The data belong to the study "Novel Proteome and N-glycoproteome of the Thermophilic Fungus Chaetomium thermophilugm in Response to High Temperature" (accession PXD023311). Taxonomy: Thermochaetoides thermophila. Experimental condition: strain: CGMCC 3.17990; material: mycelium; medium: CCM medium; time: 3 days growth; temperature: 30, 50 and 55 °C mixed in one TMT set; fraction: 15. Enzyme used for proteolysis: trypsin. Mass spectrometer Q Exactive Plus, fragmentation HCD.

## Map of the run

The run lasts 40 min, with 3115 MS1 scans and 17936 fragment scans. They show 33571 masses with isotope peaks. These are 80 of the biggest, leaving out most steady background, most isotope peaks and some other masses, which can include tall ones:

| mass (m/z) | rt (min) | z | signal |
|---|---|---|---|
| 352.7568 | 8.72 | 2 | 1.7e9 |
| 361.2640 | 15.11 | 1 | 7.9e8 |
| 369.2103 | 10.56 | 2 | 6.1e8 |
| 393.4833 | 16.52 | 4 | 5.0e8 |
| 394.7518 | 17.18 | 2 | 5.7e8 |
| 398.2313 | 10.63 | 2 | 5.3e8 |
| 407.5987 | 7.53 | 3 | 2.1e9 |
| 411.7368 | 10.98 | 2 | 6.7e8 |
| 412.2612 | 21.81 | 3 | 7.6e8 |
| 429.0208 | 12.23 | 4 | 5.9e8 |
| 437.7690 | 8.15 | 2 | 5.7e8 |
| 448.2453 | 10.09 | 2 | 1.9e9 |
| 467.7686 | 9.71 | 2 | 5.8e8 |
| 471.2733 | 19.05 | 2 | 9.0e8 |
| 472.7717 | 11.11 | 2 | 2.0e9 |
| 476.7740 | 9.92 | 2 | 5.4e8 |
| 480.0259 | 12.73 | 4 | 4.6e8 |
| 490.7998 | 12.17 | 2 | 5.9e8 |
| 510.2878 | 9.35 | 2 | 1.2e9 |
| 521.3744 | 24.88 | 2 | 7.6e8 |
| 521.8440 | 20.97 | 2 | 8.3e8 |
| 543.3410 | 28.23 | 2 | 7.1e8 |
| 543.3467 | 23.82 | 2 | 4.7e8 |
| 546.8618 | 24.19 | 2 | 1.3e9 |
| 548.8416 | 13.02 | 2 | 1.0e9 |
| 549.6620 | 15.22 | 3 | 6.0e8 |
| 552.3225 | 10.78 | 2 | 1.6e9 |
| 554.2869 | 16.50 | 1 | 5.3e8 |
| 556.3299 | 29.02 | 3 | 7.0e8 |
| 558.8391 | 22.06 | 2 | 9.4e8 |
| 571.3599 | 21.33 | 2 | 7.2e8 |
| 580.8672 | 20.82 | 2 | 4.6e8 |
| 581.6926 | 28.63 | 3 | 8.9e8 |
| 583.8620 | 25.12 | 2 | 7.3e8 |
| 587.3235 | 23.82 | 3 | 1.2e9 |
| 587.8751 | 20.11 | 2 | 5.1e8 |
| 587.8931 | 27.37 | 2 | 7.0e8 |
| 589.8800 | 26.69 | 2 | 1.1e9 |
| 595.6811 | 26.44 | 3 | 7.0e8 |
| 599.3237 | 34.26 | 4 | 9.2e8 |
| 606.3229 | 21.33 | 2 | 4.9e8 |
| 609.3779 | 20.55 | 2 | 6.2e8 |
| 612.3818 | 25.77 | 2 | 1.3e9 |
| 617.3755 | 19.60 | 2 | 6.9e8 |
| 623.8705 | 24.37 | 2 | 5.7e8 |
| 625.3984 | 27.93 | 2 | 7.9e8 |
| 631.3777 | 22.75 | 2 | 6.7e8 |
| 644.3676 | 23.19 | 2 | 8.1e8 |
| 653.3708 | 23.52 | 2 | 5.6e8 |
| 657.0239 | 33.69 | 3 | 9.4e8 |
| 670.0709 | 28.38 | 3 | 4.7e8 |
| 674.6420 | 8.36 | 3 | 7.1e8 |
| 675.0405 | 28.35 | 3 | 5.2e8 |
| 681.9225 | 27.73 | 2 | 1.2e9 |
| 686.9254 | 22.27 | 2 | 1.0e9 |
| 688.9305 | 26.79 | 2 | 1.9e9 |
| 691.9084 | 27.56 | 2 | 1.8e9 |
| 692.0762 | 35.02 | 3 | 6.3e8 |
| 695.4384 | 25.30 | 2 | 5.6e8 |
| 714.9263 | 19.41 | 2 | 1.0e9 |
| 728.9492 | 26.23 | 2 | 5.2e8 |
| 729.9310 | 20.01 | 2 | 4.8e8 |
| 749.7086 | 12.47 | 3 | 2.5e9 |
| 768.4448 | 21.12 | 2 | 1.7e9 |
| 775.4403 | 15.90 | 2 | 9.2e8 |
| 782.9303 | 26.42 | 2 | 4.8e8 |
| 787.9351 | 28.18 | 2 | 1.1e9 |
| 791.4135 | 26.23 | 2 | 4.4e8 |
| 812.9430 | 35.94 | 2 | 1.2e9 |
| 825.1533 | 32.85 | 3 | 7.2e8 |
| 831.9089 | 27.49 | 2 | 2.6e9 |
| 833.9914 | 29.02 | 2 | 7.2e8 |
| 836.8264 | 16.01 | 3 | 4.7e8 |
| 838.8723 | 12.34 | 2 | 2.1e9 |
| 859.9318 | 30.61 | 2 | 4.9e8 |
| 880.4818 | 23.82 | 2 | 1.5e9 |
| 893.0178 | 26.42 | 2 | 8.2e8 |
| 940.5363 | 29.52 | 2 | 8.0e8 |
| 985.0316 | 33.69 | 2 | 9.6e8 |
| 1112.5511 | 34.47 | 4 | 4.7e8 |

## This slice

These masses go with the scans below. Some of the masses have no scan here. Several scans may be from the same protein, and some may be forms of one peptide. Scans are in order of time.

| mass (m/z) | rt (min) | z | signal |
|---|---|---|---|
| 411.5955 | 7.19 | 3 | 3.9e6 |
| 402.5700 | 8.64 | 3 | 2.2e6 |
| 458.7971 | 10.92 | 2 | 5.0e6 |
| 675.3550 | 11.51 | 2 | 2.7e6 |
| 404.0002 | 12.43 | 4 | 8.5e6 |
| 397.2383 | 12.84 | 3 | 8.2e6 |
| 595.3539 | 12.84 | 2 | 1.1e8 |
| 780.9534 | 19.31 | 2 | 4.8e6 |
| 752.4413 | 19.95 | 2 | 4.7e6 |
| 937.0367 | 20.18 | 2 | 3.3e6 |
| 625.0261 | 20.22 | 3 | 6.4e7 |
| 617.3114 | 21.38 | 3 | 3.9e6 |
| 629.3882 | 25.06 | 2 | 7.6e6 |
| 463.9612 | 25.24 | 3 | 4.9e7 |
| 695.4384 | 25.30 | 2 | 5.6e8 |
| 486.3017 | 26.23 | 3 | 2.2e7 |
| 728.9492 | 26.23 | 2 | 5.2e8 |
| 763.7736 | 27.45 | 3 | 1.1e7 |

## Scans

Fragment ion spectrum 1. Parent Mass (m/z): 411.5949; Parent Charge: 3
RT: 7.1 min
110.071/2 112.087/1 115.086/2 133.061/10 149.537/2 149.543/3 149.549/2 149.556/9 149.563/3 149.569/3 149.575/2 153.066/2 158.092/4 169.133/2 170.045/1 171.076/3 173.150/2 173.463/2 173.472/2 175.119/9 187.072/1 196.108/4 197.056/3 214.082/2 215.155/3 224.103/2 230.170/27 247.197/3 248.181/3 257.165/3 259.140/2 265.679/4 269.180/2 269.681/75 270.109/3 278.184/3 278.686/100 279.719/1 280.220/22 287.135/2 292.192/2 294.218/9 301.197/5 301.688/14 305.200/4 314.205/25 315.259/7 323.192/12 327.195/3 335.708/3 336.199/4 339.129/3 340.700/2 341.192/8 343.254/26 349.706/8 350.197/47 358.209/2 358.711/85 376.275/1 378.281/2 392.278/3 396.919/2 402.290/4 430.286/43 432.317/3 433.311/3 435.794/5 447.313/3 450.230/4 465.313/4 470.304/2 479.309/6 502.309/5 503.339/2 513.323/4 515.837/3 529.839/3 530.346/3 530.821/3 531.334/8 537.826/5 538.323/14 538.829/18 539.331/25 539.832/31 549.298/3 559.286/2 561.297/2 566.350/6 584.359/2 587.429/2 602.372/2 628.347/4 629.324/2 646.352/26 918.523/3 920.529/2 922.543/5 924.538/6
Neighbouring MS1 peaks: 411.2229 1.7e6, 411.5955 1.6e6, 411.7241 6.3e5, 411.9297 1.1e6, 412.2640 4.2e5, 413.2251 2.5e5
Labelled peaks: immonium R-NH3 112.087; y1-NH3 158.092; y1 175.119; whole tag 230.170; y2-NH3 259.140; b1^2+ 294.218; b3^2+ 392.278; b4^2+ 435.794; y4 450.230; b5-H2O^2+ 470.304; b5^2+ 479.309; b6^2+ 529.839; y5 549.298; b1 587.429; y6-H2O 628.347; y6-NH3 629.324; y6 646.352
Interpretation: [TMT6plex]-K[TMT6plex]PVSSTR
Assignment confidence: very likely, 90%
Protein: 60S ribosomal protein L6 (CTHT_0009640, G0S0D6, Chaetomium thermophilum)

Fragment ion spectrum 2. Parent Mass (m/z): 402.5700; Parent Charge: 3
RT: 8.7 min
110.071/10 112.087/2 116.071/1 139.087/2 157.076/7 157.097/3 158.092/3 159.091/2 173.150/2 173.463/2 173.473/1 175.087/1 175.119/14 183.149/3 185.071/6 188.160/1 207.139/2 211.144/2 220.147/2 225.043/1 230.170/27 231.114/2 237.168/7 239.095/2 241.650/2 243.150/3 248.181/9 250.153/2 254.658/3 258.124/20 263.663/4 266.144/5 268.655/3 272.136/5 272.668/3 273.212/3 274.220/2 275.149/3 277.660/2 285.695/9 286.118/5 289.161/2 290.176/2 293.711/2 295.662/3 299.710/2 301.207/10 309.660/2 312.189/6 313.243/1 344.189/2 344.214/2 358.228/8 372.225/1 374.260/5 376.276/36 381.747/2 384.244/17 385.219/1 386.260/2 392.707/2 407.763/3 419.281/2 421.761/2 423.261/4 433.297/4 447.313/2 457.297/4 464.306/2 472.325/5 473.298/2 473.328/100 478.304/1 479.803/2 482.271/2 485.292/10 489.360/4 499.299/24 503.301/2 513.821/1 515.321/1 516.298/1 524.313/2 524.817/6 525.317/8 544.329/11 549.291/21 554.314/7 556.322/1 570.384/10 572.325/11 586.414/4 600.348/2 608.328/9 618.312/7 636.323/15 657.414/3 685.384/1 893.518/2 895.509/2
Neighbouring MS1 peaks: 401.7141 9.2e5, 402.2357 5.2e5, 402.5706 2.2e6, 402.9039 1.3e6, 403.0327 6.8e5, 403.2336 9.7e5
Labelled peaks: whole tag 230.170; y2^2+ 237.168; a1 273.212; y3^2+ 285.695; b1 301.207; a2 374.260; y1 376.276; b2-H2O 384.244; y2 473.328; b3-CH4SO 485.292; b3 549.291; y3 570.384; b4-CH4SO 572.325; a4 608.328; b4-H2O 618.312; b4 636.323; y4 657.414
Interpretation: [TMT6plex]-ATM[Oxidation]SPPK[TMT6plex]
Assignment confidence: very likely, 95%
Protein: Ribosomal protein (CTHT_0023560, G0S4Z9, Chaetomium thermophilum)

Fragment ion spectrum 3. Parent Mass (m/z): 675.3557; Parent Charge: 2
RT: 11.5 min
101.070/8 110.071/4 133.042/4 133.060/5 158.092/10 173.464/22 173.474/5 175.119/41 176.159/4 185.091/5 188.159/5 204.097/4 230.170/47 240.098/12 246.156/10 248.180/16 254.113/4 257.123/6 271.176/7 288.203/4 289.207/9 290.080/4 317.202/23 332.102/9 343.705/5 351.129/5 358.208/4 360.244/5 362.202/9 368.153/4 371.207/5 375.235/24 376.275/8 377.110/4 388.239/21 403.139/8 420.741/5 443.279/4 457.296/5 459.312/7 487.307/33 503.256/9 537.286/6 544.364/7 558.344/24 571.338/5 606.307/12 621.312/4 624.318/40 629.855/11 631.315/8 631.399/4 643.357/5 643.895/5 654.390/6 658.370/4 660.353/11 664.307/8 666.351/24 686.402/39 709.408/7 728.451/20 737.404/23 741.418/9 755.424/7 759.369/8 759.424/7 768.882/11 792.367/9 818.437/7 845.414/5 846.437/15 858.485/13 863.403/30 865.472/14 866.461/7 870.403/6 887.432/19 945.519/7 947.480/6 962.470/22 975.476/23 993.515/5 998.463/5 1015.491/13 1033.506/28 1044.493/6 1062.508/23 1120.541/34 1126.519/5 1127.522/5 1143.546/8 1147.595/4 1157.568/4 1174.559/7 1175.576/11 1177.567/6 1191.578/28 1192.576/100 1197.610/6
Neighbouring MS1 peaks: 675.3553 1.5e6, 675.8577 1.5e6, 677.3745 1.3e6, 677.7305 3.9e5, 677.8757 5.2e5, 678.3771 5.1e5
Labelled peaks: immonium Q 101.070; immonium C(cam) 133.042; y1-NH3 158.092; y1 175.119; whole tag 230.170; y2-NH3 271.176; y2 288.203; a1 289.207; b1 317.202; y3-NH3 358.208; a2 360.244; y3 375.235; int C[Carbamidomethyl]ES 377.110; b2 388.239; a3 459.312; b3 487.307; b4 558.344; y5 664.307; precursor-H2O^2+ 666.351; b5 686.402; y6 792.367; a6 818.437; b6 846.437; y7 863.403; a7 947.480; y8 962.470; b7 975.476; y9-H2O 1015.491; y9 1033.506; b8-H2O 1044.493; b8 1062.508
Interpretation: [TMT6plex]-SAVAQC[Carbamidomethyl]ESLR
Assignment confidence: near certain, 99%
Protein: 40S ribosomal protein S3 (CTHT_0026360, G0S6I7, Chaetomium thermophilum)

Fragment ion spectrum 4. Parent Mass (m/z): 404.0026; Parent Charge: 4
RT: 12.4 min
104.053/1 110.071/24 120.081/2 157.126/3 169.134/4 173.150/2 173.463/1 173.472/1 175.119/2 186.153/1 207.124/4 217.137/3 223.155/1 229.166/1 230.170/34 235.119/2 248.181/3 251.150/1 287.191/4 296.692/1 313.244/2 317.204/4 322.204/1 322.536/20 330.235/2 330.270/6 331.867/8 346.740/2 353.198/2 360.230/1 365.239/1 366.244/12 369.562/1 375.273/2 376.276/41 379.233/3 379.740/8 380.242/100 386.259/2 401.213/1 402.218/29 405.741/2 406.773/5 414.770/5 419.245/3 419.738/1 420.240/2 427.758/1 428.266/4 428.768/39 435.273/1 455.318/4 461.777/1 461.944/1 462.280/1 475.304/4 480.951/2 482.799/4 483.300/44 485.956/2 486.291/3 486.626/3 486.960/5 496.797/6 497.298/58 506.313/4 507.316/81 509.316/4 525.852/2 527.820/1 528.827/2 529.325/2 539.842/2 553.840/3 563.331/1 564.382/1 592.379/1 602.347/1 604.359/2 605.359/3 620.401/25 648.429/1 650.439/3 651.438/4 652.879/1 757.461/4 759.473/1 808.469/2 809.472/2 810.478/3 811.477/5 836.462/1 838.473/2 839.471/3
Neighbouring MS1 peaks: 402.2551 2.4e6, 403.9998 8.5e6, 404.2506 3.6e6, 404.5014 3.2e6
Labelled peaks: immonium M 104.053; immonium H 110.071; int PH-CO 207.124; int HL-CO 223.155; whole tag 230.170; int PH 235.119; int HL 251.150; b1 287.191; b5^3+ 331.867; b6^3+ 369.562; y1 376.276; y4^2+ 379.233; b3^2+ 380.242; b2 402.218; y5-NH3^2+ 419.245; y5^2+ 427.758; b4^2+ 428.768; int K[TMT6plex]P 455.318; b5^2+ 497.298; y2 507.316; b6^2+ 553.840; int K[TMT6plex]PH 592.379; y3 620.401; y4 757.461; b3 759.473
Interpretation: [TMT6plex]-GDK[TMT6plex]PHLMK[TMT6plex]
Assignment confidence: very likely, 90%
Protein: 60S ribosomal protein L6 (CTHT_0009640, G0S0D6, Chaetomium thermophilum)

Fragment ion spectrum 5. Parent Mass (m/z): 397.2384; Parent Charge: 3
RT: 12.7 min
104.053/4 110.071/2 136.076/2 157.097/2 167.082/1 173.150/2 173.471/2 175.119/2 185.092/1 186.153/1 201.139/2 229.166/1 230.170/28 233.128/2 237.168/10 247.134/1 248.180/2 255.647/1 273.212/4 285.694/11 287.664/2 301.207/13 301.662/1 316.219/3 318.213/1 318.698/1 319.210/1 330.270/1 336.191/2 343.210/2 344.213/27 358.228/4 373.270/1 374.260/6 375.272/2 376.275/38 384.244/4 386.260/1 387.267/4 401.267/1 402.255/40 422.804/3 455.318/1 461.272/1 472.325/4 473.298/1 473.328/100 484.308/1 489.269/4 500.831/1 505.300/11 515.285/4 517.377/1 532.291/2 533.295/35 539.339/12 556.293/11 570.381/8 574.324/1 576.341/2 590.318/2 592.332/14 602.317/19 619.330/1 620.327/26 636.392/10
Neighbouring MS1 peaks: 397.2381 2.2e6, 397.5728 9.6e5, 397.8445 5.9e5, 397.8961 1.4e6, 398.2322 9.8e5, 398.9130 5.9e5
Relative to scan 2, this peptide measures about 15.99 Da lighter. Recurring here: scan 2's b1, y1, y2, y2^2+, y3 and y3^2+. Shifted by that mass: that scan's b3 to 533.295, b4 to 620.327.
Labelled peaks: immonium M 104.053; int SP-CO 157.097; int SP-H2O 167.082; int SP 185.092; whole tag 230.170; y2^2+ 237.168; a1 273.212; y3^2+ 285.694; b1 301.207; a2 374.260; y1 376.275; b2-H2O 384.244; b2 402.255; y2-H2O 455.318; y2 473.328; a3 505.300; b3-H2O 515.285; b3 533.295; y3 570.381; a4 592.332; b4-H2O 602.317; b4 620.327
Interpretation: [TMT6plex]-ATMSPPK[TMT6plex]
Assignment confidence: near certain, 98%
Protein: Ribosomal protein (CTHT_0023560, G0S4Z9, Chaetomium thermophilum)

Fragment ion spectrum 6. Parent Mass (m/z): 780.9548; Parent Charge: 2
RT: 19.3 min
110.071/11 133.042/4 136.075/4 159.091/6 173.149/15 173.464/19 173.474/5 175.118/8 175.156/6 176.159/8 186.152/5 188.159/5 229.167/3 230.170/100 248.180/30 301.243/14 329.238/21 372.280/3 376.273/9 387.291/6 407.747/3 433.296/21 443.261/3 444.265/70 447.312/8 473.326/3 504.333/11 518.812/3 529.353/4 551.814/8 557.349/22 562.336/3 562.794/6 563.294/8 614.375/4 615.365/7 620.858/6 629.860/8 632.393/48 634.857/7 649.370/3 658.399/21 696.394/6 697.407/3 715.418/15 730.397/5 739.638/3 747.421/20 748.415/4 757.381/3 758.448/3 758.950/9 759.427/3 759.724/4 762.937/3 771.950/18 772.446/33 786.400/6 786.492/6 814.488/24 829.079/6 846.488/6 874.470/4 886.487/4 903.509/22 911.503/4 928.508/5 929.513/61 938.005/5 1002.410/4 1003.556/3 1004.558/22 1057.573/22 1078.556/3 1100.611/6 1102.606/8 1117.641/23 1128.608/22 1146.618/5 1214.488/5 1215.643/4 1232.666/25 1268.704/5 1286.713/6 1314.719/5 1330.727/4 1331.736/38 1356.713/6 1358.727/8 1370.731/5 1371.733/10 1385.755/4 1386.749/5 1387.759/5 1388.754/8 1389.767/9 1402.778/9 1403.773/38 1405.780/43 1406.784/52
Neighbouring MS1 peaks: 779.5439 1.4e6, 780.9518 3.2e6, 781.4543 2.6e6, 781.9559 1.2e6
Labelled peaks: nothing assigned
Interpretation: not identified

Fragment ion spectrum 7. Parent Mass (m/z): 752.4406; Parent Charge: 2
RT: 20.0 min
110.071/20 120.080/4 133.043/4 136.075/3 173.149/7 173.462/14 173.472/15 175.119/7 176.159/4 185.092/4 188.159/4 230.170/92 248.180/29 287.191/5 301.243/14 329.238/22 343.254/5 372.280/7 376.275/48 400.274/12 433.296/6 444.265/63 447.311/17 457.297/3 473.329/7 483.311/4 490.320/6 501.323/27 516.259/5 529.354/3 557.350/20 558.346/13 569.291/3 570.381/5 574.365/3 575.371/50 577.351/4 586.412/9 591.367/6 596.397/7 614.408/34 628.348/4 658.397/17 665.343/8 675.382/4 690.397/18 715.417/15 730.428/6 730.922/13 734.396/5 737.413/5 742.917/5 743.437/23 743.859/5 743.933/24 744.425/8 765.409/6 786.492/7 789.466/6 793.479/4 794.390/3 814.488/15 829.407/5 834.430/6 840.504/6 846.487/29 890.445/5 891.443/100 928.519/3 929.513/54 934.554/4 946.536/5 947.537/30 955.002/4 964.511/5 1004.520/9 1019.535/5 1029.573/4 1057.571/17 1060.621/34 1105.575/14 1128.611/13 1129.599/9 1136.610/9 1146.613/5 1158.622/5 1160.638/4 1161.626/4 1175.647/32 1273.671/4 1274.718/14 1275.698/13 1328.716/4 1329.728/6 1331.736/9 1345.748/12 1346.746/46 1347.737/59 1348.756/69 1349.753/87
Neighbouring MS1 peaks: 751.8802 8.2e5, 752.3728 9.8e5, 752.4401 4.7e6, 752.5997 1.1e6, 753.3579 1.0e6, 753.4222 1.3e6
Labelled peaks: whole tag 230.170; a1 301.243; b1 329.238; y1 376.275; b2 444.265; y2 447.311; a3 529.354; b3 557.350; y3-NH3 558.346; y3 575.371; b4 658.397; y4 690.397; b5 715.417; precursor-H2O^2+ 743.437; precursor-NH3^2+ 743.933; a6 786.492; y5 789.466; b6 814.488; y6 846.487; b7 929.513; y7 947.537; a8 1029.573; b8 1057.571; y8 1060.621; b9 1128.611; y9-NH3 1158.622; y9 1175.647
Interpretation: [TMT6plex]-VDLTGVDQAK[TMT6plex]
Assignment confidence: near certain, 99%
Protein: 60S ribosomal protein L6 (CTHT_0009640, G0S0D6, Chaetomium thermophilum)

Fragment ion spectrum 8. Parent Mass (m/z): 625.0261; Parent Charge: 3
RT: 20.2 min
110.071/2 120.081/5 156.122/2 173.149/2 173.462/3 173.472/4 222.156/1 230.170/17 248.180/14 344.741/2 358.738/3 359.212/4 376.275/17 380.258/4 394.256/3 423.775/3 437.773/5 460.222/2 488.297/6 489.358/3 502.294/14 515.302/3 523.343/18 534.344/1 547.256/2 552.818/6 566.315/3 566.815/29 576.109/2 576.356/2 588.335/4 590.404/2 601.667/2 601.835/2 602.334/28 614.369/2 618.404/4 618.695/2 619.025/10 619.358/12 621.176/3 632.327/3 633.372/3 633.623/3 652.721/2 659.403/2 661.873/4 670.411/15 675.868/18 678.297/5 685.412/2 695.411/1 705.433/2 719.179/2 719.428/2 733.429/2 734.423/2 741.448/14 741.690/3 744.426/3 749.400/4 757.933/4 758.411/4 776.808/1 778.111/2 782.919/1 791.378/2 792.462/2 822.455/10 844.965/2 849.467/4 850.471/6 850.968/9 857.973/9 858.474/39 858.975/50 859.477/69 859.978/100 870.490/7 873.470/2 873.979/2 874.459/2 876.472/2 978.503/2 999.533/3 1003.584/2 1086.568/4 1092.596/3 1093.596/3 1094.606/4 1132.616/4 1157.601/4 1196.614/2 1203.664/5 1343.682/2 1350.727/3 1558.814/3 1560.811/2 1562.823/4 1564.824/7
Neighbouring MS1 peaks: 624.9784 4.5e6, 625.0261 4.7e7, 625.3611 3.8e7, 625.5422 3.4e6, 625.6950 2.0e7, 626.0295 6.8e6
Labelled peaks: immonium F 120.081; whole tag 230.170; b2^2+ 358.738; b1 359.212; y1 376.275; b3^2+ 394.256; b4^2+ 437.773; b5^2+ 502.294; y2 523.343; b6^2+ 566.815; b7^2+ 602.334; precursor-H2O^3+ 619.025; precursor-H2O^3+ iso1 619.358; y3 670.411; b8^2+ 675.868; y4 741.448; b9^2+ 749.400; y9^2+ 757.933; y5 870.490; y6 999.533; b5 1003.584; y7 1086.568; b6 1132.616; y8 1157.601; b7 1203.664; b8 1350.727
Interpretation: [TMT6plex]-EK[TMT6plex]ASEEAFFK[TMT6plex]
Assignment confidence: near certain, 99%
Protein: 60S ribosomal protein L6 (CTHT_0009640, G0S0D6, Chaetomium thermophilum)

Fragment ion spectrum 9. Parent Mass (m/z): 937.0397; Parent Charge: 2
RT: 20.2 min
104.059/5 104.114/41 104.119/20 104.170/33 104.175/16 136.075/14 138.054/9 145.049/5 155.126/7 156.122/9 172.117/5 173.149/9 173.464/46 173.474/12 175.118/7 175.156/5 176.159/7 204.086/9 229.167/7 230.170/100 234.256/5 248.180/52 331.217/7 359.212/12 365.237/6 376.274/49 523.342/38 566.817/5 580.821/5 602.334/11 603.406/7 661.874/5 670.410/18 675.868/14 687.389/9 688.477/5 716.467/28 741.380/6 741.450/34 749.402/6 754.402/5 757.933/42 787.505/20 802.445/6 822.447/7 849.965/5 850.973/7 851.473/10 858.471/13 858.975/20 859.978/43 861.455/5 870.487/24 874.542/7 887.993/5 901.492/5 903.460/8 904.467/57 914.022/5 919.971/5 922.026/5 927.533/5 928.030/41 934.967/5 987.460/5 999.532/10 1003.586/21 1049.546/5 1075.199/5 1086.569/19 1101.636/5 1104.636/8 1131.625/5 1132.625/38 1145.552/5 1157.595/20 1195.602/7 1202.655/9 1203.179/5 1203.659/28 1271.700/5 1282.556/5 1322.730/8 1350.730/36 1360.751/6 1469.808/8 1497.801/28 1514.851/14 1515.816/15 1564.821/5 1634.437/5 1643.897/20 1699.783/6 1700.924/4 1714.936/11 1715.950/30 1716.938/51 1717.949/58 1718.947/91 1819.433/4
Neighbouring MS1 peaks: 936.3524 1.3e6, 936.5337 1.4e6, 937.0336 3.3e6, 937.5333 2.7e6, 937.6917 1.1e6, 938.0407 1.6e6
Same neutral mass as scan 8, in a different charge state and at about the same time. Recurring here: scan 8's y2, y3, y4, y5, y6, y7, y8 and y9^2+.
Labelled peaks: whole tag 230.170; a1 331.217; b1 359.212; y1 376.274; y2 523.342; b6^2+ 566.817; b7^2+ 602.334; y3 670.410; b8^2+ 675.868; a2 688.477; b2 716.467; y4 741.450; b9^2+ 749.402; y9^2+ 757.933; b3 787.505; y5 870.487; b4 874.542; precursor-H2O^2+ 928.030; y6 999.532; b5 1003.586; y7 1086.569; b6 1132.625; y8 1157.595; b7 1203.659; a8 1322.730; b8 1350.730; a9 1469.808; b9 1497.801; y9 1514.851
Interpretation: [TMT6plex]-EK[TMT6plex]ASEEAFFK[TMT6plex]
Assignment confidence: near certain, 99%
Protein: 60S ribosomal protein L6 (CTHT_0009640, G0S0D6, Chaetomium thermophilum)

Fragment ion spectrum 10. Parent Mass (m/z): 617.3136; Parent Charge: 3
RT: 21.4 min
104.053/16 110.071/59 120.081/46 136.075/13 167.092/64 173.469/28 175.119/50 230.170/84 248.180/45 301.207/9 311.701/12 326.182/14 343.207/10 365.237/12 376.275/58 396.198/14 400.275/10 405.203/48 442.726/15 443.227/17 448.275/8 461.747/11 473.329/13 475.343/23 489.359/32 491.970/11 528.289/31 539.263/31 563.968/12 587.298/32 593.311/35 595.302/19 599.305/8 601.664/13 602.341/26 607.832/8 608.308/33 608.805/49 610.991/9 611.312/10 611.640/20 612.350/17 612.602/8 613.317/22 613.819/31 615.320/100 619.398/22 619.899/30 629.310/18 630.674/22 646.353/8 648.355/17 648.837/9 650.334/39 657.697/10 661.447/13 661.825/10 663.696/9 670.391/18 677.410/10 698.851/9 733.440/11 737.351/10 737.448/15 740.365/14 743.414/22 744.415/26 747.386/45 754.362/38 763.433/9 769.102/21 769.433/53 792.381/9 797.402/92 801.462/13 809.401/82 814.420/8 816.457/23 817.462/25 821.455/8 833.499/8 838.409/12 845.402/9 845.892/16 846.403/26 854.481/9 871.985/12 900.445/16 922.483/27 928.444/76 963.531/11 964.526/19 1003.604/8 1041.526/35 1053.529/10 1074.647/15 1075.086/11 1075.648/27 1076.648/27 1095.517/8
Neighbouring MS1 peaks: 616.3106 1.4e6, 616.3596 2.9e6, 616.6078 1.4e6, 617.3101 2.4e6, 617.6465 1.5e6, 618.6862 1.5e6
Labelled peaks: immonium M 104.053; immonium H 110.071; immonium F 120.081; y1 175.119; whole tag 230.170; y3-NH3 326.182; y3 343.207; y7-H2O^2+ 396.198; y7^2+ 405.203; y8^2+ 461.747; y5 528.289; b3 593.311; precursor-H2O^3+ 611.312; precursor-NH3^3+ 611.640; y6 615.320; y11^2+ 629.310; b4 650.334; b9^2+ 661.825; y13^2+ 737.351; b11^2+ 754.362; y7-NH3 792.381; b5 797.402; y7 809.401; b13^2+ 838.409; a6 900.445; y8 922.483; b6 928.444; b7 1041.526; y9 1053.529
Interpretation: [TMT6plex]-FTDGFMIH[Carbamidomethyl]SGQPAR
Assignment confidence: very likely, 90%
Protein: 40S ribosomal protein S3 (CTHT_0026360, G0S6I7, Chaetomium thermophilum)

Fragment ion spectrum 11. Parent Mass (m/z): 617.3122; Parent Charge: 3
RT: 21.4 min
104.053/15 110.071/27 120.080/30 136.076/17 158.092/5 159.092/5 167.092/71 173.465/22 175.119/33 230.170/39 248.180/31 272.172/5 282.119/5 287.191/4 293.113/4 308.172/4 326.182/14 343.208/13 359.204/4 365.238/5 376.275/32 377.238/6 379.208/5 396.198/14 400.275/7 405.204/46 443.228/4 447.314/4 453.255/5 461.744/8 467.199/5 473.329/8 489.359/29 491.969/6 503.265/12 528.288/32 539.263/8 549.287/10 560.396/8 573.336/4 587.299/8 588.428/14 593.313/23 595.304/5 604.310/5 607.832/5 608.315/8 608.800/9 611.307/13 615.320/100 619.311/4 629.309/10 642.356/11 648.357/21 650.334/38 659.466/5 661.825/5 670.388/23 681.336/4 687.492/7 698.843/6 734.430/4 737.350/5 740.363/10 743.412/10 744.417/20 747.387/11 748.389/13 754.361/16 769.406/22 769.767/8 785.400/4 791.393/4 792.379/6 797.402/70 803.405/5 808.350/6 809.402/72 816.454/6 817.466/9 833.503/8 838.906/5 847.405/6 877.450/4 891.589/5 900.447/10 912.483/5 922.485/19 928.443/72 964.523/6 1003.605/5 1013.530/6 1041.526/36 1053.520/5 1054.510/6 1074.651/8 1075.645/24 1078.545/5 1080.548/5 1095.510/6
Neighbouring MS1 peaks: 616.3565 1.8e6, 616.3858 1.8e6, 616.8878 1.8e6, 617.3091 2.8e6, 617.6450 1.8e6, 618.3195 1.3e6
The same precursor as scan 10 and at about the same time. Recurring here: scan 10's y6, y7, y7^2+, y8, y8^2+, y9, y11^2+ and y13^2+.
Labelled peaks: immonium M 104.053; immonium H 110.071; immonium F 120.080; y1-NH3 158.092; y1 175.119; whole tag 230.170; int H[Carbamidomethyl]S 282.119; int IH[Carbamidomethyl] 308.172; y3-NH3 326.182; y3 343.208; b1 377.238; y7-H2O^2+ 396.198; y7^2+ 405.204; y4-H2O 453.255; y8^2+ 461.744; int H[Carbamidomethyl]SGQ 467.199; y5 528.288; b3 593.313; precursor-H2O^3+ 611.307; y6 615.320; y11^2+ 629.309; b4 650.334; b9^2+ 661.825; y13^2+ 737.350; b11^2+ 754.361; a5 769.406; y7-H2O 791.393; y7-NH3 792.379; b5 797.402; y7 809.402; a6 900.447; y8 922.485; b6 928.443; a7 1013.530; b7 1041.526; y9 1053.520
Interpretation: [TMT6plex]-FTDGFMIH[Carbamidomethyl]SGQPAR
Assignment confidence: very likely, 90%
Protein: 40S ribosomal protein S3 (CTHT_0026360, G0S6I7, Chaetomium thermophilum)

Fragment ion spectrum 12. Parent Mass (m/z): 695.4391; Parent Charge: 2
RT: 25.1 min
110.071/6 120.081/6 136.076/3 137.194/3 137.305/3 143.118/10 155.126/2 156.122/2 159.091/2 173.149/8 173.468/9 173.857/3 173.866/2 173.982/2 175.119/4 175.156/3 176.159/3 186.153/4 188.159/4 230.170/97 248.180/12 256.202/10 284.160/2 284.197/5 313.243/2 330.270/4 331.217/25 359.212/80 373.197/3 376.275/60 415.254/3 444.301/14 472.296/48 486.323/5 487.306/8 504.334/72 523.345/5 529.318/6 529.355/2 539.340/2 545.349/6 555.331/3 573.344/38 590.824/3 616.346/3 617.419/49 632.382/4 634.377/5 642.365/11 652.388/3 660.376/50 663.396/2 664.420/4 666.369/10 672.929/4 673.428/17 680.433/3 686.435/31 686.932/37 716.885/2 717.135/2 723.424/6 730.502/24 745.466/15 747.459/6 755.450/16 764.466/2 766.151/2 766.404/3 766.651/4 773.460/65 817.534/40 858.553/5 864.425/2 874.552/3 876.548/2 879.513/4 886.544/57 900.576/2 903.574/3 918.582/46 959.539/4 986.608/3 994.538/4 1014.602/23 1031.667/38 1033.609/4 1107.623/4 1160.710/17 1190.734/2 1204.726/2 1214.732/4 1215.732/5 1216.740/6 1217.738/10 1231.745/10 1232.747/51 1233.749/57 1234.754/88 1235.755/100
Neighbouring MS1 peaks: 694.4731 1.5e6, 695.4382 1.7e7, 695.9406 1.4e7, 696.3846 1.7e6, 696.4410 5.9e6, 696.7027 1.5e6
Labelled peaks: whole tag 230.170; a1 331.217; b1 359.212; y1 376.275; int LTSL 415.254; a2 444.301; b2 472.296; y2-H2O 486.323; y2-NH3 487.306; y2 504.334; a3 545.349; b3-H2O 555.331; b3 573.344; y3 617.419; a4 632.382; b4-H2O 642.365; b4 660.376; precursor-H2O^2+ 686.435; precursor-NH3^2+ 686.932; y4 730.502; a5 745.466; b5-H2O 755.450; b5 773.460; y5 817.534; a6 858.553; b6 886.544; y6-H2O 900.576; y6 918.582; a7 986.608; b7 1014.602; y7 1031.667
Interpretation: [TMT6plex]-ELTSLIQK[TMT6plex]
Assignment confidence: near certain, 99%
Protein: 40S ribosomal protein S3 (CTHT_0026360, G0S6I7, Chaetomium thermophilum)

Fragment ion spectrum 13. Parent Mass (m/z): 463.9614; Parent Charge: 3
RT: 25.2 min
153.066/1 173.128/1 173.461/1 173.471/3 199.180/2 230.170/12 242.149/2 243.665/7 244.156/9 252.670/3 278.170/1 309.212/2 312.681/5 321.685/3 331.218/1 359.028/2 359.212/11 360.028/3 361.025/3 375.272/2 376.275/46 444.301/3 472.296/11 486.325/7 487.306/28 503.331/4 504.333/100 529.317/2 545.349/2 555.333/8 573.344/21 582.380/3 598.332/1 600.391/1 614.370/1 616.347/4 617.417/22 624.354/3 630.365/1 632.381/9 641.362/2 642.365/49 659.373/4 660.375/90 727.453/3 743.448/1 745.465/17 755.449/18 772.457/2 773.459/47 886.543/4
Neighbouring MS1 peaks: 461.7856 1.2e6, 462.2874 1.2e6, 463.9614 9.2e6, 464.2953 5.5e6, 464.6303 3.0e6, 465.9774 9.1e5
The same neutral mass as scan 12, at another charge and at about the same time. Shared peaks include that scan's b2, b3, b4, b5, b6, y1, y2 and y3.
Labelled peaks: whole tag 230.170; int IQ 242.149; y2-NH3^2+ 244.156; y2^2+ 252.670; y3^2+ 309.212; a1 331.218; b1 359.212; y1 376.275; a2 444.301; b2 472.296; y2-H2O 486.325; y2-NH3 487.306; y2 504.333; a3 545.349; b3-H2O 555.333; b3 573.344; y3-NH3 600.391; y3 617.417; a4 632.381; b4-H2O 642.365; b4 660.375; a5 745.465; b5-H2O 755.449; b5 773.459; b6 886.543
Interpretation: [TMT6plex]-ELTSLIQK[TMT6plex]
Assignment confidence: near certain, 99%
Protein: 40S ribosomal protein S3 (CTHT_0026360, G0S6I7, Chaetomium thermophilum)

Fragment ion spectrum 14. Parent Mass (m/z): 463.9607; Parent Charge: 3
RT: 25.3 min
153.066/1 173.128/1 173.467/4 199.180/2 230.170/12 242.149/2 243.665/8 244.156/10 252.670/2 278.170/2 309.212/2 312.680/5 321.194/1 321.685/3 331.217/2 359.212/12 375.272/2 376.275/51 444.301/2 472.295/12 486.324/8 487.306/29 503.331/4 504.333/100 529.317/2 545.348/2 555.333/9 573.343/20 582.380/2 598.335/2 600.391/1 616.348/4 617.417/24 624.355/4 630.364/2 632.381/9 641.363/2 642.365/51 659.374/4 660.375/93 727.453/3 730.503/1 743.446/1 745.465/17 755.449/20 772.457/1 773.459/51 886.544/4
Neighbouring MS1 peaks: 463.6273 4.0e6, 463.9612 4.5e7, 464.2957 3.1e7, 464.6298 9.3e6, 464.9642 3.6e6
Same precursor as scan 13 and at about the same time. Shared peaks include scan 13's b4, b5, b6, y1, y2, y2^2+, y3 and y3^2+.
Labelled peaks: whole tag 230.170; int IQ 242.149; y2-NH3^2+ 244.156; y2^2+ 252.670; y3^2+ 309.212; a1 331.217; b1 359.212; y1 376.275; a2 444.301; b2 472.295; y2-H2O 486.324; y2-NH3 487.306; y2 504.333; a3 545.348; b3-H2O 555.333; b3 573.343; y3-NH3 600.391; y3 617.417; a4 632.381; b4-H2O 642.365; b4 660.375; y4 730.503; a5 745.465; b5-H2O 755.449; b5 773.459; b6 886.544
Interpretation: [TMT6plex]-ELTSLIQK[TMT6plex]
Assignment confidence: near certain, 99%
Protein: 40S ribosomal protein S3 (CTHT_0026360, G0S6I7, Chaetomium thermophilum)

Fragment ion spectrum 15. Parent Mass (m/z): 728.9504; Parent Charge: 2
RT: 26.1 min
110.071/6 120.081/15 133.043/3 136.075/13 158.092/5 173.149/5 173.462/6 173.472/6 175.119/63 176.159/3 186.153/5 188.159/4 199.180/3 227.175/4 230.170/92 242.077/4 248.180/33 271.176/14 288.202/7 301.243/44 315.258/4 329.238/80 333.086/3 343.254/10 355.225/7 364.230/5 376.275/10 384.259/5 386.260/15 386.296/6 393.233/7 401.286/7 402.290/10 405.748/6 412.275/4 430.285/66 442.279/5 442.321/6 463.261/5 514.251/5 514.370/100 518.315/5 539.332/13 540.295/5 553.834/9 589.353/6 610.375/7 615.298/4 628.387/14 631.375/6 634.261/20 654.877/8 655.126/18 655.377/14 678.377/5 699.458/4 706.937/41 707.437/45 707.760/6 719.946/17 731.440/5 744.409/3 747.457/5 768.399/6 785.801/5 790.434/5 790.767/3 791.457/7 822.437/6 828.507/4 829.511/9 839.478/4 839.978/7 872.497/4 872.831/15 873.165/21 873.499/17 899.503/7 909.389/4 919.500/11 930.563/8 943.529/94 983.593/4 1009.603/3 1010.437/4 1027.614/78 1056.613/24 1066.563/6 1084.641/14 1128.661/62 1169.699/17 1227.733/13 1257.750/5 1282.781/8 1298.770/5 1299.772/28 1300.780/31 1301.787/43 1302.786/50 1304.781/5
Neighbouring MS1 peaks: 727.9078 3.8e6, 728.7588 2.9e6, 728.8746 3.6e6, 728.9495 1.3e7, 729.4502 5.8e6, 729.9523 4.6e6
Labelled peaks: y1-NH3 158.092; y1 175.119; int II-CO 199.180; int II 227.175; whole tag 230.170; y2-NH3 271.176; y2 288.202; a1 301.243; b1 329.238; y3-NH3 384.259; y3 401.286; a2 402.290; b2-H2O 412.275; b2 430.285; int PTVTD 514.251; y4 514.370; b4-H2O 610.375; b4 628.387; precursor-H2O^2+ 719.946; b6 828.507; y7 829.511; y8 930.563; b7 943.529; y9-H2O 1009.603; y9 1027.614; b8 1056.613; y10 1128.661; b9 1169.699; b10 1282.781
Interpretation: [TMT6plex]-VTPTVTDIIIR
Assignment confidence: near certain, 99%
Protein: 40S ribosomal protein S3 (CTHT_0026360, G0S6I7, Chaetomium thermophilum)

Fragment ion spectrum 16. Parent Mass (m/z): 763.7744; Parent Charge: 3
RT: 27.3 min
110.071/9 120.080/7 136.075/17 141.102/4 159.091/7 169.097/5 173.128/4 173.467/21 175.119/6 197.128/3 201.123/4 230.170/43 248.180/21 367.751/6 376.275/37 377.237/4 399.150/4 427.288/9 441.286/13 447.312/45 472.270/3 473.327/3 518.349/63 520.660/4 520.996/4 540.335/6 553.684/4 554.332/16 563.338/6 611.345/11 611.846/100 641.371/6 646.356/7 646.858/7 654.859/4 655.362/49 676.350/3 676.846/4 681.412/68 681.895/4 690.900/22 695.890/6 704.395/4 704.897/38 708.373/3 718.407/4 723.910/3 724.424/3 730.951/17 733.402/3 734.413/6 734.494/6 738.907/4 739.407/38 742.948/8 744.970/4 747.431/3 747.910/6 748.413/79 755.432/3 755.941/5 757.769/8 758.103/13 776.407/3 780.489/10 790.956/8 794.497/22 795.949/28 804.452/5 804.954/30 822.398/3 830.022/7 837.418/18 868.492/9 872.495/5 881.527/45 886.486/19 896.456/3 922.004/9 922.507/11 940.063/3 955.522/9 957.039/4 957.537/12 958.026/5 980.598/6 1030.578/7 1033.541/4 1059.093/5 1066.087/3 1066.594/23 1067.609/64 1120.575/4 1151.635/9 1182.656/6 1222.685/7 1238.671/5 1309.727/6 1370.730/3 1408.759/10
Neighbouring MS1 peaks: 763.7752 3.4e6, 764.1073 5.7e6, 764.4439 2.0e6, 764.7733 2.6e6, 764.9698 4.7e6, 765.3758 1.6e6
Labelled peaks: immonium F 120.080; immonium Y 136.075; int SL-CO 173.128; int SL 201.123; whole tag 230.170; b2^2+ 367.751; y1 376.275; b1 377.237; b3^2+ 441.286; y2 447.312; y3 518.349; b5^2+ 554.332; b6^2+ 611.846; b7-H2O^2+ 646.356; b7-H2O^2+ iso1 646.858; b7^2+ 655.362; y4 681.412; b8-H2O^2+ 695.890; b8^2+ 704.897; b2 734.494; b9-H2O^2+ 739.407; b9^2+ 748.413; precursor-H2O^3+ 757.769; precursor-NH3^3+ 758.103; y5 794.497; b10-H2O^2+ 795.949; b10^2+ 804.954; y6 881.527; b11^2+ 886.486; b12^2+ 922.004; b12^2+ iso1 922.507; y13^2+ 957.039; y7 980.598; y9 1182.656; b6 1222.685; b7 1309.727; y11 1408.759
Interpretation: [TMT6plex]-FK[TMT6plex]FPEN[Deamidated]SVSLYAAK[TMT6plex]
Assignment confidence: near certain, 99%
Protein: 40S ribosomal protein S3 (CTHT_0026360, G0S6I7, Chaetomium thermophilum)

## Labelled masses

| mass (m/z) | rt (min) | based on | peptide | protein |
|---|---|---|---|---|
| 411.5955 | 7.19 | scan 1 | [TMT6plex]-K[TMT6plex]PVSSTR | 60S ribosomal protein L6 (G0S0D6) |
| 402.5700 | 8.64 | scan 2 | [TMT6plex]-ATM[Oxidation]SPPK[TMT6plex] | Ribosomal protein (G0S4Z9) |
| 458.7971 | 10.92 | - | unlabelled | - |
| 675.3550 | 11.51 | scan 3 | [TMT6plex]-SAVAQC[Carbamidomethyl]ESLR | 40S ribosomal protein S3 (G0S6I7) |
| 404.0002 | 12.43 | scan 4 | [TMT6plex]-GDK[TMT6plex]PHLMK[TMT6plex] | 60S ribosomal protein L6 (G0S0D6) |
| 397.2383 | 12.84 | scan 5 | [TMT6plex]-ATMSPPK[TMT6plex] | Ribosomal protein (G0S4Z9) |
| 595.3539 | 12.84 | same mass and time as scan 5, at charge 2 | [TMT6plex]-ATMSPPK[TMT6plex] | Ribosomal protein (G0S4Z9) |
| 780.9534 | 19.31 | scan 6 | unlabelled | - |
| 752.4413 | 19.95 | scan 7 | [TMT6plex]-VDLTGVDQAK[TMT6plex] | 60S ribosomal protein L6 (G0S0D6) |
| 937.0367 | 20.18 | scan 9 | [TMT6plex]-EK[TMT6plex]ASEEAFFK[TMT6plex] | 60S ribosomal protein L6 (G0S0D6) |
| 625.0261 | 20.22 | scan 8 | [TMT6plex]-EK[TMT6plex]ASEEAFFK[TMT6plex] | 60S ribosomal protein L6 (G0S0D6) |
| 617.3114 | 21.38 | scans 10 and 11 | [TMT6plex]-FTDGFMIH[Carbamidomethyl]SGQPAR | 40S ribosomal protein S3 (G0S6I7) |
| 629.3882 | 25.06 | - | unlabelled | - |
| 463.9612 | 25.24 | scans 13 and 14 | [TMT6plex]-ELTSLIQK[TMT6plex] | 40S ribosomal protein S3 (G0S6I7) |
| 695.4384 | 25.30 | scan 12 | [TMT6plex]-ELTSLIQK[TMT6plex] | 40S ribosomal protein S3 (G0S6I7) |
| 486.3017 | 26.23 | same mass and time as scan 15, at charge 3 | [TMT6plex]-VTPTVTDIIIR | 40S ribosomal protein S3 (G0S6I7) |
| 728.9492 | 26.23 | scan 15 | [TMT6plex]-VTPTVTDIIIR | 40S ribosomal protein S3 (G0S6I7) |
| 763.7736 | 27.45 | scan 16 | [TMT6plex]-FK[TMT6plex]FPEN[Deamidated]SVSLYAAK[TMT6plex] | 40S ribosomal protein S3 (G0S6I7) |

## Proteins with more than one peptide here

- Scans 1, 4, 7, 8 and 9: 4 peptides of 60S ribosomal protein L6 (CTHT_0009640, G0S0D6, Chaetomium thermophilum). These scans cover residues 109-118, 135-144, 152-158 and 192-199 of its 200 residues.
- Scans 3, 10, 11, 12, 13, 14, 15 and 16: 5 peptides of 40S ribosomal protein S3 (CTHT_0026360, G0S6I7, Chaetomium thermophilum). These scans cover residues 44-54, 71-78, 80-93, 100-109 and 155-168 of its 254 residues.